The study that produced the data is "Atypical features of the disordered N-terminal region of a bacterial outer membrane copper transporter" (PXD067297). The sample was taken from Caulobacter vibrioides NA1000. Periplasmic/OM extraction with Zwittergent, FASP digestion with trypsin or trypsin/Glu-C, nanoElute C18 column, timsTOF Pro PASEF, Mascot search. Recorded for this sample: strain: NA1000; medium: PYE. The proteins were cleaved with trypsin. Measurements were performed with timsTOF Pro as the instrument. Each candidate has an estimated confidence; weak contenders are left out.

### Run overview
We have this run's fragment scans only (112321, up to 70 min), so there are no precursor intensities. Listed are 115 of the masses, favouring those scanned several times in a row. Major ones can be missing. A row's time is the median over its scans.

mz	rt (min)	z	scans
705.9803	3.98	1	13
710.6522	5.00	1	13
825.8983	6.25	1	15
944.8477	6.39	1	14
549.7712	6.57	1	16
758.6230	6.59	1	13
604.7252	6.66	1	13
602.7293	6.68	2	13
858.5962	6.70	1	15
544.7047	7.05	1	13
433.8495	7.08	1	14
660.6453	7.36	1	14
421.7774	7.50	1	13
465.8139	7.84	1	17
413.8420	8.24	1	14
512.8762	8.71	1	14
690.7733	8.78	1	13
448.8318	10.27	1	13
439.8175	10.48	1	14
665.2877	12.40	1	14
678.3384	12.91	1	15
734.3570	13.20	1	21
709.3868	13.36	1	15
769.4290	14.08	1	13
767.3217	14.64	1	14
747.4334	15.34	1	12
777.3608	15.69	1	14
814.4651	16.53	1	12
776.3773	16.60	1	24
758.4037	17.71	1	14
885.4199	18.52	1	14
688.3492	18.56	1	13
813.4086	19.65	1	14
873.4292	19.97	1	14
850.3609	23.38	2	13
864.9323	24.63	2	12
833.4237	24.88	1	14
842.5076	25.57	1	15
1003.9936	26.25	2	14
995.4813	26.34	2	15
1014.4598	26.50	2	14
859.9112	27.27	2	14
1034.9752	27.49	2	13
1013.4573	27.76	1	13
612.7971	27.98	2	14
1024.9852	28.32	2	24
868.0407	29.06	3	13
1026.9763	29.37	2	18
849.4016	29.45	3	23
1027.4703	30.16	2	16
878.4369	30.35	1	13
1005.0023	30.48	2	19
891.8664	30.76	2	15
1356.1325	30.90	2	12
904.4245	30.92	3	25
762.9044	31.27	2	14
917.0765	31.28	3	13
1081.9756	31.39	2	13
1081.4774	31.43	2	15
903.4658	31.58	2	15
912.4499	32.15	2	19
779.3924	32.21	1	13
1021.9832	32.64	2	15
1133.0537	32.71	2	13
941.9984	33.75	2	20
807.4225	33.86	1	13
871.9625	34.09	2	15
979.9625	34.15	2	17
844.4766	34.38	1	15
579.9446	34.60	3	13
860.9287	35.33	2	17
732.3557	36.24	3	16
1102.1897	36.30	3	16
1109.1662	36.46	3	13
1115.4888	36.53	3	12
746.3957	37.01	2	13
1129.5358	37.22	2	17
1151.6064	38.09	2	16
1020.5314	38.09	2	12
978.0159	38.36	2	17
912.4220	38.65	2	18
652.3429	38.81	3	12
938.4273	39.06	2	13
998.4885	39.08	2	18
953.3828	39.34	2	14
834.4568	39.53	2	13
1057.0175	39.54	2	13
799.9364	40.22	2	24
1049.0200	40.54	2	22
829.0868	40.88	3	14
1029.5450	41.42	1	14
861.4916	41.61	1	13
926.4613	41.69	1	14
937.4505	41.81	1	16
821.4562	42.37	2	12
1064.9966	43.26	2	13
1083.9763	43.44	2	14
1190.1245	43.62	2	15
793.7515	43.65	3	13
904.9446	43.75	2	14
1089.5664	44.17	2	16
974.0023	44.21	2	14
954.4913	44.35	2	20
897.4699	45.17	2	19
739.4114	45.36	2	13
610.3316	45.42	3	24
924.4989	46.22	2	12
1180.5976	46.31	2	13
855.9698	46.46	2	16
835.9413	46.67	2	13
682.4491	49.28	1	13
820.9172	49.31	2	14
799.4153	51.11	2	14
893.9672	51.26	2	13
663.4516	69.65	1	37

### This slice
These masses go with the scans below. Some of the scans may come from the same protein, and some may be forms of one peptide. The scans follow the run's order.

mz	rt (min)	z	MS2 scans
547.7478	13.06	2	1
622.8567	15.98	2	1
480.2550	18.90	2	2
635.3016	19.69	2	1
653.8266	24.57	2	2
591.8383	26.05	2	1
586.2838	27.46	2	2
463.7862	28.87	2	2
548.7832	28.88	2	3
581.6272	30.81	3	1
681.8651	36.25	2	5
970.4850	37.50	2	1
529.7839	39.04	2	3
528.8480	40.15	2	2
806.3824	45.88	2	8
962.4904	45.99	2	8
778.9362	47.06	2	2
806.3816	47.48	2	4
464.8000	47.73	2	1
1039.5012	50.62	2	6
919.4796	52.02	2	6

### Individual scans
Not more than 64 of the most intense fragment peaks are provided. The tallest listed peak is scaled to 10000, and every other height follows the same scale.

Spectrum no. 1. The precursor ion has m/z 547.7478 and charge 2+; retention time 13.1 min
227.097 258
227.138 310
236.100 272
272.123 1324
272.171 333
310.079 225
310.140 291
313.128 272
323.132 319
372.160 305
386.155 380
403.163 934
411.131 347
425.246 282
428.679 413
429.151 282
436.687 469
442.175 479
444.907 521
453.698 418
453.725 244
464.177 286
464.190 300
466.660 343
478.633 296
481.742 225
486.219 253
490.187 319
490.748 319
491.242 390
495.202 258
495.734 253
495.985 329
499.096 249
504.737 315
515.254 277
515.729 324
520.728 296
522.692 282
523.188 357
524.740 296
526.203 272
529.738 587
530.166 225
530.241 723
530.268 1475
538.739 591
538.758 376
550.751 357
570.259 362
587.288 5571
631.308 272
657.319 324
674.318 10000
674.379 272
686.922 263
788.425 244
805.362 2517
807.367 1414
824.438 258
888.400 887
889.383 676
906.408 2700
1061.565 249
Fragment annotation:
m/z 272.171: y2+
m/z 530.268: y6+
m/z 587.288: y7+
m/z 674.318: y8+
m/z 805.362: y9+
m/z 906.408: y10+
m/z 570.259: y7-NH3+
m/z 888.400: y10-H2O+
m/z 889.383: y10-NH3+
m/z 272.123: b3-H2O+
m/z 403.163: b4-H2O+
m/z 538.739: p-H2O++
Best match: STTMSGGGSGPR, very high, 99%

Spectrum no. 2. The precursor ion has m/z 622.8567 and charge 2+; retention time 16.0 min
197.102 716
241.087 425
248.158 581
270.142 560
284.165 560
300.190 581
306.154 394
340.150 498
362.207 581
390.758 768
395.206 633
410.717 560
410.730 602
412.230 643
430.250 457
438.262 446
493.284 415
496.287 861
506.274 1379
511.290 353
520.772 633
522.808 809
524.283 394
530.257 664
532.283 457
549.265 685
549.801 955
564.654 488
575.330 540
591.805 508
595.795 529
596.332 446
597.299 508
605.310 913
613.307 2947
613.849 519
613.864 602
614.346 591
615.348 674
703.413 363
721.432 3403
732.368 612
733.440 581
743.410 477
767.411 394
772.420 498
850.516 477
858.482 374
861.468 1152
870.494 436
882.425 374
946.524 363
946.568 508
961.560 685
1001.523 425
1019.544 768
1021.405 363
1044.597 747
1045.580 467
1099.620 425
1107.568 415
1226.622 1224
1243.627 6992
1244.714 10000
Fragment annotation:
m/z 412.230: y3+
m/z 511.290: y4+
m/z 721.432: y6+
m/z 858.482: y7+
m/z 1044.597: y9+
m/z 522.808: y9++
m/z 300.190: b3+
m/z 524.283: b5+
m/z 961.560: b9+
m/z 549.801: b10++
m/z 395.206: y3-NH3+
m/z 493.284: y4-H2O+
m/z 506.274: b5-H2O+
m/z 496.287: a5+
m/z 613.849: p-H2O++
m/z 614.346: p-NH3++
m/z 1244.714: p+
m/z 575.330: internal PLVQH
Best match: TVVSHPLVQHK, very high, 99%

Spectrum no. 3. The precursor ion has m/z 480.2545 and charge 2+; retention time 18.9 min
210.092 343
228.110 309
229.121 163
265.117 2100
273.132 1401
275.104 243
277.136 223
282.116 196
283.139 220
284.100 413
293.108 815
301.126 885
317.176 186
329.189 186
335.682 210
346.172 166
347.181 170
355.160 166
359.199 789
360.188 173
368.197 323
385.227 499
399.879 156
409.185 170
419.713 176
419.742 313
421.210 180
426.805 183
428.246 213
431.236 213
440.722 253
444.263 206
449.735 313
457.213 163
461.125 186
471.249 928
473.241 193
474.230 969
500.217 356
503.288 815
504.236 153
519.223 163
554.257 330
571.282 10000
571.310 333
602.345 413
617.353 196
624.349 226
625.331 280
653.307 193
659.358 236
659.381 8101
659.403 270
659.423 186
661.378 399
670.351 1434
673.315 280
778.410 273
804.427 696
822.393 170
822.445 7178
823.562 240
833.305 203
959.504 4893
Fragment annotation:
m/z 503.288: y4+
m/z 602.345: y5+
m/z 659.381: y6+
m/z 822.445: y7+
m/z 301.126: b2+
m/z 457.213: b4+
m/z 804.427: y7-H2O+
m/z 273.132: a2+
m/z 471.249: p-H2O++
m/z 428.246: internal VTNL
Best match: HYGVTNLR, high, 90%

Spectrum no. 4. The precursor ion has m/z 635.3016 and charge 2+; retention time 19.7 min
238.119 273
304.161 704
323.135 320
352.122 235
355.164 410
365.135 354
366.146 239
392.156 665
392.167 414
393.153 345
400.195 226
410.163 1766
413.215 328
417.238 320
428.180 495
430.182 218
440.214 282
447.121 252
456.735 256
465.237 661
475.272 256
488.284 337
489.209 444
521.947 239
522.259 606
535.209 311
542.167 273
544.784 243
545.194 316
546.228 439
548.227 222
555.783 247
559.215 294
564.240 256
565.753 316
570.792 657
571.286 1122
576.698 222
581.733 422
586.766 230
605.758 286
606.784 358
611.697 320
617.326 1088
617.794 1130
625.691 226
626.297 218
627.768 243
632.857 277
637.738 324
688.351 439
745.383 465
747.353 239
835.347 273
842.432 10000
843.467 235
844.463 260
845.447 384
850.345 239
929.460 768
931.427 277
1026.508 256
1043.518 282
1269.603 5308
Fragment annotation:
m/z 304.161: y2+
m/z 417.238: y3+
m/z 488.284: y4+
m/z 617.326: y5+
m/z 688.351: y6+
m/z 745.383: y7+
m/z 842.432: y8+
m/z 929.460: y9+
m/z 465.237: y9++
m/z 1043.518: y11+
m/z 522.259: y11++
m/z 570.792: y12++
m/z 428.180: b5+
m/z 413.215: y8-NH3++
m/z 323.135: b4-H2O+
m/z 410.163: b5-H2O+
m/z 564.240: b7-H2O+
m/z 835.347: b10-H2O+
m/z 626.297: p-H2O++
m/z 1269.603: p+
m/z 355.164: internal PGAE
Best match: EPGGSPGAEAIRE, very high, 99%

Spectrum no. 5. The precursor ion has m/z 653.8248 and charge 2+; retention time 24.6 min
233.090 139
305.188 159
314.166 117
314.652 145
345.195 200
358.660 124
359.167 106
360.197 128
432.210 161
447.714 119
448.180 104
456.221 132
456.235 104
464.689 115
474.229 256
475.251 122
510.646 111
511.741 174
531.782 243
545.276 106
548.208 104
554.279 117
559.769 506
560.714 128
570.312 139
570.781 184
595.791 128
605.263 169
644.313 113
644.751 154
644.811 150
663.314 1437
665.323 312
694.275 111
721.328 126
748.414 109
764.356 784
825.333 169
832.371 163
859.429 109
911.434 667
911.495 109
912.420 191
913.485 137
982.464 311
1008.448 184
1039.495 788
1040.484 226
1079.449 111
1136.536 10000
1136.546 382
Fragment annotation:
m/z 305.188: y3+
m/z 663.314: y6+
m/z 764.356: y7+
m/z 911.434: y8+
m/z 456.221: y8++
m/z 982.464: y9+
m/z 1039.495: y10+
m/z 1136.536: y11+
m/z 448.180: y4-NH3+
m/z 511.741: y10-NH3++
m/z 559.769: y11-H2O++
m/z 644.811: p-H2O++
Best match: AVPGAFTPTC(+57.02)SAK, very high, 99%

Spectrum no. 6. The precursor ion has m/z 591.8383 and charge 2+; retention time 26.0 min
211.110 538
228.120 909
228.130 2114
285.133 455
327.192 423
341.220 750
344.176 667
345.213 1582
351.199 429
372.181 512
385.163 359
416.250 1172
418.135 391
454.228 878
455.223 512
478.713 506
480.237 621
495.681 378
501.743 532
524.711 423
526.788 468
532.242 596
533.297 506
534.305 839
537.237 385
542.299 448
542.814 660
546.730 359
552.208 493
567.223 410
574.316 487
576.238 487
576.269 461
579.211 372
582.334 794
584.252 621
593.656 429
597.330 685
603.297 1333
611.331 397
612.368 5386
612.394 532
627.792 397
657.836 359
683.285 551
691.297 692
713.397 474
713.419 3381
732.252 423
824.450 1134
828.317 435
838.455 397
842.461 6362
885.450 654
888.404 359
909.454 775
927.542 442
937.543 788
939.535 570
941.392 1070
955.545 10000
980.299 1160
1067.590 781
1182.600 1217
Fragment annotation:
m/z 345.213: y3+
m/z 416.250: y4+
m/z 612.368: y6+
m/z 713.419: y7+
m/z 842.461: y8+
m/z 955.545: y9+
m/z 542.299: y10++
m/z 228.130: b2+
m/z 341.220: b3+
m/z 838.455: b8+
m/z 824.450: y8-H2O+
m/z 937.543: y9-H2O+
m/z 533.297: y10-H2O++
m/z 211.110: b2-NH3+
Best match: VQIETPVAPTK, very high, 99%

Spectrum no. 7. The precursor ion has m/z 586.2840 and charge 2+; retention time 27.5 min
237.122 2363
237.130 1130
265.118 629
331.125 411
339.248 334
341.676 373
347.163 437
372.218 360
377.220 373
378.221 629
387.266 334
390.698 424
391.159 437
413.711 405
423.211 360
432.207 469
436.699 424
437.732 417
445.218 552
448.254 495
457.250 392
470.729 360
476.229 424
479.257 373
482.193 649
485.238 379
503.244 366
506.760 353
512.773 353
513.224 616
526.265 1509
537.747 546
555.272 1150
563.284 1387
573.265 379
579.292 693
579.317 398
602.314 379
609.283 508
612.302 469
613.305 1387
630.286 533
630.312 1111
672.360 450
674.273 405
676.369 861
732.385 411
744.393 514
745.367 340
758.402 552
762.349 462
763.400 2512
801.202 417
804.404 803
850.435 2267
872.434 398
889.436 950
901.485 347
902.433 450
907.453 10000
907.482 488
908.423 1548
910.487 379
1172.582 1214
Fragment annotation:
m/z 377.220: y3+
m/z 448.254: y4+
m/z 563.284: y5+
m/z 676.369: y6+
m/z 763.400: y7+
m/z 850.435: y8+
m/z 907.453: y9+
m/z 265.118: b2+
m/z 609.283: b6+
m/z 889.436: y9-H2O+
m/z 391.159: b4-H2O+
m/z 237.122: a2+
Best match: TYGSSIDAVMK, very high, 99%

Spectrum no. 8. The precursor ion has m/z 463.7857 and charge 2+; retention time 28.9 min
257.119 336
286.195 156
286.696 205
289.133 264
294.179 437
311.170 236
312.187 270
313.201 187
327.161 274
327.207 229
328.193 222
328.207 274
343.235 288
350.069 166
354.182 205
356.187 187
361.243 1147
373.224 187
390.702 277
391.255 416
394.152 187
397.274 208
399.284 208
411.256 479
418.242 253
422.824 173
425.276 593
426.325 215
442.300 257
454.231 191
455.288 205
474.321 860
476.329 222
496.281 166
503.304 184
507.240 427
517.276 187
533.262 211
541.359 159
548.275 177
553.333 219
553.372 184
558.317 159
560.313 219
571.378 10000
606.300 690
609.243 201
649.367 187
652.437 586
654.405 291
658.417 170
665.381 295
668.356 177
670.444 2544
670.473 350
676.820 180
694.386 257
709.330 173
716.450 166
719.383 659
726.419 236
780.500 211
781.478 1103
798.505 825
Fragment annotation:
m/z 361.243: y3+
m/z 474.321: y4+
m/z 571.378: y5+
m/z 286.195: y5++
m/z 670.444: y6+
m/z 798.505: y7+
m/z 257.119: b3+
m/z 356.187: b4+
m/z 343.235: y3-H2O+
m/z 553.372: y5-H2O+
m/z 652.437: y6-H2O+
m/z 780.500: y7-H2O+
m/z 781.478: y7-NH3+
m/z 649.367: b7-H2O+
m/z 411.256: internal VPLT
m/z 425.276: internal PLTL
Best match: GAQVPLTLK, very high, 99%

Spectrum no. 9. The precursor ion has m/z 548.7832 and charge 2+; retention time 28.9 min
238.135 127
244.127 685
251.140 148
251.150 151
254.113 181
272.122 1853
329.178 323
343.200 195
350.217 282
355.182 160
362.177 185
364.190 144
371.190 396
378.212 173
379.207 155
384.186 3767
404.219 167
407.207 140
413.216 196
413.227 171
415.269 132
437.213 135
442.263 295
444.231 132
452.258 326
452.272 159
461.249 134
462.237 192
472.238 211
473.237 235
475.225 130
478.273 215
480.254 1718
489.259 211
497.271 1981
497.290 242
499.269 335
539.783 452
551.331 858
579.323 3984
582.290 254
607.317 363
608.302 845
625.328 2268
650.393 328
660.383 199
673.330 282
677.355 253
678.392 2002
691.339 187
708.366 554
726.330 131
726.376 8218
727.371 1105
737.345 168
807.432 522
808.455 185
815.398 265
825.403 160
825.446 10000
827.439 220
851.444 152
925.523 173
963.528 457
Fragment annotation:
m/z 384.186: y3+
m/z 497.271: y4+
m/z 625.328: y5+
m/z 726.376: y6+
m/z 825.446: y7+
m/z 413.227: y7++
m/z 272.122: b3+
m/z 371.190: b4+
m/z 472.238: b5+
m/z 607.317: y5-H2O+
m/z 608.302: y5-NH3+
m/z 708.366: y6-H2O+
m/z 355.182: y6-NH3++
m/z 807.432: y7-H2O+
m/z 404.219: y7-H2O++
m/z 963.528: y9-H2O+
m/z 254.113: b3-H2O+
m/z 582.290: b6-H2O+
m/z 244.127: a3+
m/z 539.783: p-H2O++
m/z 251.150: internal LH
m/z 350.217: internal LHV
m/z 379.207: internal QLH
m/z 442.263: internal VTQL
m/z 478.273: internal QLHV
m/z 480.254: internal TQLH
Best match: DGVVTQLHVE, very high, 99%

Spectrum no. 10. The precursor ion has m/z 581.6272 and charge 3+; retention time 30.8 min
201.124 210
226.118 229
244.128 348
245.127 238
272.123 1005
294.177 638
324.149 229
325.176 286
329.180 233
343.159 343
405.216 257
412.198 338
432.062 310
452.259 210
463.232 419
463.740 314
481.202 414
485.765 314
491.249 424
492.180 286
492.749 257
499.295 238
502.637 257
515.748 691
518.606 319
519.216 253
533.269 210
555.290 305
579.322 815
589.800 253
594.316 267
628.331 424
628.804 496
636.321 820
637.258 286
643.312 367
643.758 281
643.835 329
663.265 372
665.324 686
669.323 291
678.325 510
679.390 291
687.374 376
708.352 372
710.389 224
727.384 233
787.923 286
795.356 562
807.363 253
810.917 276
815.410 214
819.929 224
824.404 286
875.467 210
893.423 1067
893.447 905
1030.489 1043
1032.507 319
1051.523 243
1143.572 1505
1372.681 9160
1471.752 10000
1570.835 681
Relative to scan 9, this peptide measures about 646.31 Da heavier. The peaks in common include scan 9's b3+. Shifted by that mass: that scan's y3+ to 1030.489 (y9+ here), y4+ to 1143.572 (y10+ here), y6+ to 1372.681 (y12+ here), y7+ to 1471.752 (y13+ here).
Fragment annotation:
m/z 294.177: y2+
m/z 665.324: y6+
m/z 893.447: y8+
m/z 1030.489: y9+
m/z 515.748: y9++
m/z 1143.572: y10+
m/z 636.321: y11++
m/z 1372.681: y12+
m/z 1471.752: y13+
m/z 1570.835: y14+
m/z 272.123: b3+
m/z 405.216: y3-NH3+
m/z 533.269: y5-NH3+
m/z 678.325: y12-NH3++
m/z 727.384: y13-H2O++
m/z 244.128: a3+
m/z 201.124: internal VT
m/z 329.180: internal VTQ
m/z 481.202: internal HVED
Best match: DGVVTQLHVEDAGQFK, very high, 99%

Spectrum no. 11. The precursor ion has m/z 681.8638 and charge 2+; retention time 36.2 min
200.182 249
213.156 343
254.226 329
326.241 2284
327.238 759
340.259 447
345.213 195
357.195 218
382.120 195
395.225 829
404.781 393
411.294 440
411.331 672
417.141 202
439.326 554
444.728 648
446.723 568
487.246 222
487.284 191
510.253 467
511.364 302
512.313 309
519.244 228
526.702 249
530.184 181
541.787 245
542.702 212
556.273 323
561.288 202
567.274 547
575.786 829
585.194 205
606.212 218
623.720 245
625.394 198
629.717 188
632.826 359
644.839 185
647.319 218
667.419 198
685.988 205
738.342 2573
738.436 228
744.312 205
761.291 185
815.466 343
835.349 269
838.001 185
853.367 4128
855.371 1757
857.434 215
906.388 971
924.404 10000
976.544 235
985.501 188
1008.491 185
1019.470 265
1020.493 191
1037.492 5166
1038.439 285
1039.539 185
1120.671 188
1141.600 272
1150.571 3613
Fragment annotation:
m/z 395.225: y3+
m/z 510.253: y4+
m/z 567.274: y5+
m/z 738.342: y7+
m/z 853.367: y8+
m/z 924.404: y9+
m/z 1037.492: y10+
m/z 519.244: y10++
m/z 1150.571: y11+
m/z 575.786: y11++
m/z 213.156: b2+
m/z 326.241: b3+
m/z 439.326: b4+
m/z 625.394: b6+
m/z 835.349: y8-H2O+
m/z 906.388: y9-H2O+
m/z 1019.470: y10-H2O+
m/z 411.331: a4+
m/z 340.259: internal LLI
m/z 411.294: internal LLIA
Best match: VLLIADGNGDFTK, very high, 99%

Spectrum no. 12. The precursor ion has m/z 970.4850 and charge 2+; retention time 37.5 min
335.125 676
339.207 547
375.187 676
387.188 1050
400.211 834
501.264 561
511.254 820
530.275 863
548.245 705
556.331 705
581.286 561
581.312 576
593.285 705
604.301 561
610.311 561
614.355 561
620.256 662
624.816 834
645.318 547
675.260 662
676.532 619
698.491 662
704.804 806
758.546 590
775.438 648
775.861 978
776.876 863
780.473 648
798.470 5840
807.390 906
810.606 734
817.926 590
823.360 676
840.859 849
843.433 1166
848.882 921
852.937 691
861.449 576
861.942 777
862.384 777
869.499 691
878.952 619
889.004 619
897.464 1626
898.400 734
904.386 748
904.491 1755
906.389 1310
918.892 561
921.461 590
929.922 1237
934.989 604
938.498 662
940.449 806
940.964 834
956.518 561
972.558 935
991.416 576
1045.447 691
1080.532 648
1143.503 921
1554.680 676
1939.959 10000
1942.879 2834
Fragment annotation:
m/z 1045.447: y10+
m/z 798.470: b8+
m/z 861.449: b17++
m/z 780.473: b8-H2O+
m/z 852.937: b17-NH3++
m/z 1939.959: p+
Best match: AIKVGDTLPAATFM(+15.99)TSTAE, low, 60%; alternatively something unlisted, low, 40%

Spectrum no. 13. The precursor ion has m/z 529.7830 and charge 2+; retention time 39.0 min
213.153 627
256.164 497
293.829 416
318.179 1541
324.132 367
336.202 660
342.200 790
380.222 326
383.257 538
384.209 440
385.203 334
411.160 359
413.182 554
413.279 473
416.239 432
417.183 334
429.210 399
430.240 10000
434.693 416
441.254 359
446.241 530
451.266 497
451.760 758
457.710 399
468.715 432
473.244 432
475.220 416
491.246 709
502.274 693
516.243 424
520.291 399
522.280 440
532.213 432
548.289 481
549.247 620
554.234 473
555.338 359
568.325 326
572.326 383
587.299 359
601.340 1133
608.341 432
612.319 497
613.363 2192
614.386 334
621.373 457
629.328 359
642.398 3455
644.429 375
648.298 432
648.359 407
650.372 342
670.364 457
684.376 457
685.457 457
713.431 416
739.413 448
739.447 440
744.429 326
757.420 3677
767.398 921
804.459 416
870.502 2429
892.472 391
Fragment annotation:
m/z 430.240: y4+
m/z 642.398: y6+
m/z 757.420: y7+
m/z 870.502: y8+
m/z 417.183: b4+
m/z 629.328: b6+
m/z 739.413: y7-H2O+
m/z 601.340: a6+
m/z 342.200: internal LDL
m/z 473.244: internal MLDL
Best match: GMLDLVPSAR, low, 55%; alternatively something unlisted, low, 45%

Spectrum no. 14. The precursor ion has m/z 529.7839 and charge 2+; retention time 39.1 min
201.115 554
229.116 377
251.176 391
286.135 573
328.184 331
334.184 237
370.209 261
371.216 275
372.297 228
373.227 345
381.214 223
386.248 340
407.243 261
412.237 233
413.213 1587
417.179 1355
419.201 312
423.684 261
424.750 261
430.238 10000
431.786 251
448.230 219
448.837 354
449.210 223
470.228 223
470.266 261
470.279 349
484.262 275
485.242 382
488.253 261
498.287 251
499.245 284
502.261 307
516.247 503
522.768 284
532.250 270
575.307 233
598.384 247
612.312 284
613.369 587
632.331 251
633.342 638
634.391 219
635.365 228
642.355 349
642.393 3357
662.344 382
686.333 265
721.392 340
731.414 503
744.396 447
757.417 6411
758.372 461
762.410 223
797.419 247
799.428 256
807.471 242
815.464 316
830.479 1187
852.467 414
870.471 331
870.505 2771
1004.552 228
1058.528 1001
Fragment annotation:
m/z 430.238: y4+
m/z 642.393: y6+
m/z 757.417: y7+
m/z 870.505: y8+
m/z 417.179: b4+
m/z 413.213: y4-NH3+
m/z 370.209: y7-H2O++
m/z 229.116: internal LD
m/z 328.184: internal DLV
Best match: GMLDLVPSAR, moderate, 80%; alternatively something unlisted, very low, 20%

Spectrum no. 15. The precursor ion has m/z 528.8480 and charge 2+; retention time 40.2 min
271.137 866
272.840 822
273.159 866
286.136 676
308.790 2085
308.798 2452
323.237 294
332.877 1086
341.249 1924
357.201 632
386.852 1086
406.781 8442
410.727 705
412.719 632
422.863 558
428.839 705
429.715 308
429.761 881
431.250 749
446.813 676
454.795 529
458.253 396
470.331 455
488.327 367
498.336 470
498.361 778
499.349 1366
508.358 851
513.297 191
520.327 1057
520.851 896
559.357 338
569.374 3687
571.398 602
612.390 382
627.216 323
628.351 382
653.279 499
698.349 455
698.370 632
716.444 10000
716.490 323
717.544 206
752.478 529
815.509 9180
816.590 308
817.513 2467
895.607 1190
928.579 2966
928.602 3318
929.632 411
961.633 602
Fragment annotation:
m/z 498.336: y4+
m/z 569.374: y5+
m/z 716.444: y6+
m/z 815.509: y7+
m/z 928.602: y8+
m/z 341.249: b3+
m/z 488.327: b4+
m/z 559.357: b5+
m/z 323.237: b3-H2O+
m/z 752.478: b7-NH3+
m/z 520.327: p-NH3++
Best match: KLVFAPILR, very high, 99%

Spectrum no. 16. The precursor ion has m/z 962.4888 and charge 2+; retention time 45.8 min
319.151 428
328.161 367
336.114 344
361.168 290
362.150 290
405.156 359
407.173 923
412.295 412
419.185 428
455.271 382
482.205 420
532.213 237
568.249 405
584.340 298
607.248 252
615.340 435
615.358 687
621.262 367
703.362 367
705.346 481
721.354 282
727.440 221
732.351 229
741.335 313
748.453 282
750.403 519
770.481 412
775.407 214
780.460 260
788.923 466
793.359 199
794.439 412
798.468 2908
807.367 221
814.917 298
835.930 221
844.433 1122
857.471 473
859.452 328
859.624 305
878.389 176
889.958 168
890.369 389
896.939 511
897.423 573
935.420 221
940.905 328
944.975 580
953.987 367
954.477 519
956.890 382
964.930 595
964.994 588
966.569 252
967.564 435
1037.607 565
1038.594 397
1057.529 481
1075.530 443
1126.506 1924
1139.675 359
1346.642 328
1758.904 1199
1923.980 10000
Fragment annotation:
m/z 407.173: y4+
m/z 1126.506: y11+
m/z 412.295: b4+
m/z 584.340: b6+
m/z 798.468: b8+
m/z 966.569: b10+
m/z 1037.607: b11+
m/z 621.262: y6-H2O+
m/z 780.460: b8-H2O+
m/z 750.403: b15-H2O++
m/z 844.433: b17-H2O++
m/z 1758.904: b18-H2O+
m/z 770.481: a8+
m/z 953.987: p-NH3++
m/z 1923.980: p+
Best match: AIKVGDTLPAATFMTSTAE, high, 90%

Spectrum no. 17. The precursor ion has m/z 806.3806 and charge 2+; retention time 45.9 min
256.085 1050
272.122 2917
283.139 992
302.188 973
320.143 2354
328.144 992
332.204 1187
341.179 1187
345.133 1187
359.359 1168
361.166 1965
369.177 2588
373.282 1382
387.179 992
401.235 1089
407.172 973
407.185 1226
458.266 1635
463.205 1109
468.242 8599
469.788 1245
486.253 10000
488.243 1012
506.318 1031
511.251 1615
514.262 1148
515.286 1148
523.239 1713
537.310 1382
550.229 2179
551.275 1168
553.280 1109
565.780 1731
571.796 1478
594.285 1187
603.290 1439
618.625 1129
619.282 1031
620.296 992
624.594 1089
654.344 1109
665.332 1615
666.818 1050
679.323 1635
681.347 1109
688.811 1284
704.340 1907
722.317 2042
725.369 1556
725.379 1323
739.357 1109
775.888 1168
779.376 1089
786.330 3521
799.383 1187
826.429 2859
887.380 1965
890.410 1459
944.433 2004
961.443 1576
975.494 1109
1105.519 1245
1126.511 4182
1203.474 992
Against scan 16, the neutral mass is about 312.22 Da lighter. Shared peaks include that scan's y4+ and y11+. Moved by the same mass: scan 16's b6+ to 272.122 (b3+ here), b8+ to 486.253 (b5+ here), b10+ to 654.344 (b7+ here), b11+ to 725.379 (b8+ here).
Fragment annotation:
m/z 320.143: y3+
m/z 407.172: y4+
m/z 786.330: y7+
m/z 887.380: y8+
m/z 1126.511: y11+
m/z 272.122: b3+
m/z 486.253: b5+
m/z 654.344: b7+
m/z 725.379: b8+
m/z 826.429: b9+
m/z 468.242: b5-H2O+
m/z 341.179: internal PAAT
Best match: VGDTLPAATFMTSTAE, high, 90%

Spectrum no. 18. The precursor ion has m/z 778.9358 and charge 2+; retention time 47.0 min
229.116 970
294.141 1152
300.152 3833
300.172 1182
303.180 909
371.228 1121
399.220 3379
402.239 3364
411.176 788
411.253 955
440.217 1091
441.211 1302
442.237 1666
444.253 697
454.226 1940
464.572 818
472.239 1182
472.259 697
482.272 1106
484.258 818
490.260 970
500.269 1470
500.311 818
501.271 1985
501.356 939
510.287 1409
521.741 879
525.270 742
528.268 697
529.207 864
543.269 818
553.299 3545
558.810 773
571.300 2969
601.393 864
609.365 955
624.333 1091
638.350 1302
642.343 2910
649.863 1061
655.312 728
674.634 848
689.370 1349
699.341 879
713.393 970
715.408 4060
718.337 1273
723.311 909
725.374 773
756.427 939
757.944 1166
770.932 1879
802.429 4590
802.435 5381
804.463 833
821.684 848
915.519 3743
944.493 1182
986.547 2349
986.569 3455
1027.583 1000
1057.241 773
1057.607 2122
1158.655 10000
Fragment annotation:
m/z 303.180: y2+
m/z 402.239: y3+
m/z 715.408: y6+
m/z 802.435: y7+
m/z 915.519: y8+
m/z 986.569: y9+
m/z 1057.607: y10+
m/z 1158.655: y11+
m/z 229.116: b2+
m/z 300.152: b3+
m/z 399.220: b4+
m/z 500.269: b5+
m/z 571.300: b6+
m/z 642.343: b7+
m/z 713.393: y14-H2O++
m/z 553.299: b6-H2O+
m/z 624.333: b7-H2O+
m/z 371.228: a4+
Best match: LDAVTAAISDVVVQR, very high, 99%

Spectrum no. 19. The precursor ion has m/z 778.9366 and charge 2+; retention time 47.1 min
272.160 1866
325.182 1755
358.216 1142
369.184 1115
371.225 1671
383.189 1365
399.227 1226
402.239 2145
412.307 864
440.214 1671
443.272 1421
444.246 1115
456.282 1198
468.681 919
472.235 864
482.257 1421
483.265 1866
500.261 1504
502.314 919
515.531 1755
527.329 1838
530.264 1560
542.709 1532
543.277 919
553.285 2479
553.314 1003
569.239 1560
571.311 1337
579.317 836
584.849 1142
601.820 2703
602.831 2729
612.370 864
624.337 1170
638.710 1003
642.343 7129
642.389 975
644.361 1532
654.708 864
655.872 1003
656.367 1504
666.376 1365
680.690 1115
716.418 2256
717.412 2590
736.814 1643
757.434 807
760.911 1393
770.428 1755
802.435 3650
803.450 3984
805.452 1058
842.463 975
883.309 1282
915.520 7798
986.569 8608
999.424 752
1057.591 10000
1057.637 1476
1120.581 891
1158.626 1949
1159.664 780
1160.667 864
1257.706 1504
The same precursor as scan 18 and at about the same time. The peaks in common include that scan's b5+, b6+, b7+, y3+, y7+, y8+, y9+ and y10+.
Fragment annotation:
m/z 402.239: y3+
m/z 802.435: y7+
m/z 915.520: y8+
m/z 986.569: y9+
m/z 1057.591: y10+
m/z 1158.626: y11+
m/z 1257.706: y12+
m/z 399.227: b4+
m/z 500.261: b5+
m/z 571.311: b6+
m/z 642.343: b7+
m/z 842.463: b9+
m/z 655.872: y13-H2O++
m/z 656.367: y13-NH3++
m/z 482.257: b5-H2O+
m/z 553.285: b6-H2O+
m/z 624.337: b7-H2O+
m/z 272.160: a3+
m/z 371.225: a4+
m/z 770.428: p-NH3++
Best match: LDAVTAAISDVVVQR, very high, 99%

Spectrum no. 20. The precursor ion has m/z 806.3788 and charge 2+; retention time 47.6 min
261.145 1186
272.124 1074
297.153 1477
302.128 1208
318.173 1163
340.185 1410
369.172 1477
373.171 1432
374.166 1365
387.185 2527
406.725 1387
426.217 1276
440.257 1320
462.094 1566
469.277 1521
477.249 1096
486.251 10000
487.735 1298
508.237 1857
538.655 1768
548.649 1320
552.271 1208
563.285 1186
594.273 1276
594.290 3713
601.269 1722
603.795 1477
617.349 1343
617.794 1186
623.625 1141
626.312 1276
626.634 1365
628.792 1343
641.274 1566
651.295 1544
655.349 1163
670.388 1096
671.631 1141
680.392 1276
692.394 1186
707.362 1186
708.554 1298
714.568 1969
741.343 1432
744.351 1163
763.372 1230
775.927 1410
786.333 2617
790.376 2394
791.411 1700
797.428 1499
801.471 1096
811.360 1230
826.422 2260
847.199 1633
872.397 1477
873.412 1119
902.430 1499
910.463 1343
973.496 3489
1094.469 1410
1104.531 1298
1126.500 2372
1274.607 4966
The same precursor as scan 17, but 2 min later. Recurring here: scan 17's b3+, b5+, b9+, y7+ and y11+.
Fragment annotation:
m/z 786.333: y7+
m/z 1126.500: y11+
m/z 272.124: b3+
m/z 373.171: b4+
m/z 486.251: b5+
m/z 826.422: b9+
m/z 973.496: b10+
m/z 1104.531: b11+
m/z 302.128: y3-H2O+
m/z 707.362: b8-H2O+
m/z 1274.607: b13-H2O+
m/z 387.185: internal GDTL
Best match: VGDTLPAATFMTSTAE, moderate, 75%; alternatively something unlisted, very low, 25%

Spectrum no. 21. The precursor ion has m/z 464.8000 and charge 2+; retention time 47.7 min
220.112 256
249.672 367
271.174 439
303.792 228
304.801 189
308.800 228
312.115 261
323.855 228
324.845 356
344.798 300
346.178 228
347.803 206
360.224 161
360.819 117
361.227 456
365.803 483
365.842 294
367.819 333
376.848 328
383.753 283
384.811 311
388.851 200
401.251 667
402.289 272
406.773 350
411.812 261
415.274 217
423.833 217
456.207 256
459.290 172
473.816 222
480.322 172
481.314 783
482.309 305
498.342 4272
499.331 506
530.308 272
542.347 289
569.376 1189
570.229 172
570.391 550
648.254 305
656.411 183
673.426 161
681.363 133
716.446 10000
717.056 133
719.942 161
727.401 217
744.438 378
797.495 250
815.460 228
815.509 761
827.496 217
Against scan 15, this peptide measures about 128.10 Da lighter. Shared peaks include scan 15's y4+, y5+, y6+ and y7+. Moved by the same mass: scan 15's b4+ to 360.224 (b3+ here).
Fragment annotation:
m/z 498.342: y4+
m/z 249.672: y4++
m/z 569.376: y5+
m/z 716.446: y6+
m/z 815.509: y7+
m/z 360.224: b3+
m/z 271.174: y2-NH3+
m/z 481.314: y4-NH3+
Best match: LVFAPILR, very high, 98%

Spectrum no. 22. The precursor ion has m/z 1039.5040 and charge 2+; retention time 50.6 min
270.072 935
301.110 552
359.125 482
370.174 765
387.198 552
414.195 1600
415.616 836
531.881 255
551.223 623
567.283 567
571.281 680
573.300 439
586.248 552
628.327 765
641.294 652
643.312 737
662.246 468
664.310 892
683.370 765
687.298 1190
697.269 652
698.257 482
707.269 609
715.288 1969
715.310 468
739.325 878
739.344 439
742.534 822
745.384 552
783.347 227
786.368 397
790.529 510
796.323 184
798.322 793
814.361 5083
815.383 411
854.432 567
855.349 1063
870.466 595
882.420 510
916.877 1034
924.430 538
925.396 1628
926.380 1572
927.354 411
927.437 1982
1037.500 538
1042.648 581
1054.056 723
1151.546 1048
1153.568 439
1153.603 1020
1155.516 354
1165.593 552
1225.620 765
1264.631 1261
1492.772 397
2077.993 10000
Fragment annotation:
m/z 567.283: y5+
m/z 739.325: y7+
m/z 925.396: y9+
m/z 1151.546: y11+
m/z 1264.631: y12+
m/z 1492.772: y14+
m/z 301.110: b3+
m/z 414.195: b4+
m/z 586.248: b6+
m/z 715.288: b7+
m/z 814.361: b8+
m/z 927.437: b9+
m/z 1153.603: b11+
m/z 697.269: b7-H2O+
m/z 698.257: b7-NH3+
m/z 687.298: a7+
m/z 2077.993: p+
Best match: DQGIDGEVLLIADGN(+0.98)GDFTK, moderate, 70%; alternatively something unlisted, very low, 30%

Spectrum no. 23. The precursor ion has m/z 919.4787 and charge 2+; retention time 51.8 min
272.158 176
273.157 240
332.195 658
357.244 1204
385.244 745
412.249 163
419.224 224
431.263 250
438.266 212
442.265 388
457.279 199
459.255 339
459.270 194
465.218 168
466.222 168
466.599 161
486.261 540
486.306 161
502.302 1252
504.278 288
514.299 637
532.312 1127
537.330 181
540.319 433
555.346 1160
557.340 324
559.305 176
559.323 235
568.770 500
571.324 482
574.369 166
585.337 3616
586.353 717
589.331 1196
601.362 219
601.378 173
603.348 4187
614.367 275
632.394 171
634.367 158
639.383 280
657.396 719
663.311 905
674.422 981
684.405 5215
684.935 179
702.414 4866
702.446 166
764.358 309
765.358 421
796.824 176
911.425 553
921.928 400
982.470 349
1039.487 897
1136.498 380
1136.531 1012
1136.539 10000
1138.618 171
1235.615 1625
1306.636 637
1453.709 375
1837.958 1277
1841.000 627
Compared with scan 5, this peptide measures about 531.31 Da heavier. The peaks in common include scan 5's y6+, y7+, y8+, y9+, y10+ and y11+.
Fragment annotation:
m/z 465.218: y4+
m/z 663.311: y6+
m/z 764.358: y7+
m/z 911.425: y8+
m/z 982.470: y9+
m/z 1039.487: y10+
m/z 1136.539: y11+
m/z 568.770: y11++
m/z 1235.615: y12+
m/z 1306.636: y13+
m/z 1453.709: y14+
m/z 272.158: b3+
m/z 385.244: b4+
m/z 532.312: b5+
m/z 603.348: b6+
m/z 702.414: b7+
m/z 514.299: b5-H2O+
m/z 585.337: b6-H2O+
m/z 684.405: b7-H2O+
m/z 674.422: a7+
m/z 1837.958: p+
m/z 332.195: internal ALF
m/z 431.263: internal VALF
Best match: TVALFAVPGAFTPTC(+57.02)SAK, very high, 99%

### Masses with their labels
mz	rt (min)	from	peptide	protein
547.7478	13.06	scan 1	STTMSGGGSGPR	Lipoprotein (A0A0H3C7V0)
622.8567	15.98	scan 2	TVVSHPLVQHK	upp
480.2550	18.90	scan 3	HYGVTNLR	upp
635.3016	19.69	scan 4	EPGGSPGAEAIRE	tmk
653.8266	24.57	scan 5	AVPGAFTPTC(+57.02)SAK	Glutathione-dependent peroxiredoxin (A0A0H3CD91)
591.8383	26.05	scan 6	VQIETPVAPTK	upp
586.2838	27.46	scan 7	TYGSSIDAVMK	Nucleoside permease nupC (A0A0H3C8D8)
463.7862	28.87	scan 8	GAQVPLTLK	Copper(I)-binding protein (A0A0H3CFF5)
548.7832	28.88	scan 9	DGVVTQLHVE	Glutathione-dependent peroxiredoxin (A0A0H3CD91)
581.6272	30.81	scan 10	DGVVTQLHVEDAGQFK	Glutathione-dependent peroxiredoxin (A0A0H3CD91)
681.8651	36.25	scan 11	VLLIADGNGDFTK	Glutathione-dependent peroxiredoxin (A0A0H3CD91)
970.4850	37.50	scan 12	AIKVGDTLPAATFM(+15.99)TSTAE (uncertain)	Glutathione-dependent peroxiredoxin (A0A0H3CD91), if the peptide is right
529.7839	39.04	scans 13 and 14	GMLDLVPSAR (uncertain)	upp, if the peptide is right
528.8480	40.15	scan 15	KLVFAPILR	upp
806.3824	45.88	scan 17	VGDTLPAATFMTSTAE	Glutathione-dependent peroxiredoxin (A0A0H3CD91)
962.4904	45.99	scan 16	AIKVGDTLPAATFMTSTAE	Glutathione-dependent peroxiredoxin (A0A0H3CD91)
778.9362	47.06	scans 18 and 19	LDAVTAAISDVVVQR	tmk
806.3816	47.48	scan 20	VGDTLPAATFMTSTAE (uncertain)	Glutathione-dependent peroxiredoxin (A0A0H3CD91), if the peptide is right
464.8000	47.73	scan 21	LVFAPILR	upp
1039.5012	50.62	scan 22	DQGIDGEVLLIADGN(+0.98)GDFTK (uncertain)	Glutathione-dependent peroxiredoxin (A0A0H3CD91), if the peptide is right
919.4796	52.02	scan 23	TVALFAVPGAFTPTC(+57.02)SAK	Glutathione-dependent peroxiredoxin (A0A0H3CD91)

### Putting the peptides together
- Scans 2, 3, 6, 15 and 21: 5 peptides of Uracil phosphoribosyltransferase (upp, B8GYP3). These scans cover residues 5-15, 53-63, 71-79 and 149-156 of its 209 residues. Scans 13 and 14 may belong here too.
- Scans 4, 18 and 19: 2 peptides of Thymidylate kinase (tmk, Q9RQJ9). These scans cover residues 40-52 and 191-205 of its 208 residues.
- Scans 5, 9, 10, 11, 16, 17 and 23: 7 peptides of Glutathione-dependent peroxiredoxin (CCNA_03505, A0A0H3CD91). These scans cover residues 2-20, 35-52, 96-108 and 134-149 of its 160 residues. Scans 12, 20 and 22 may belong here too.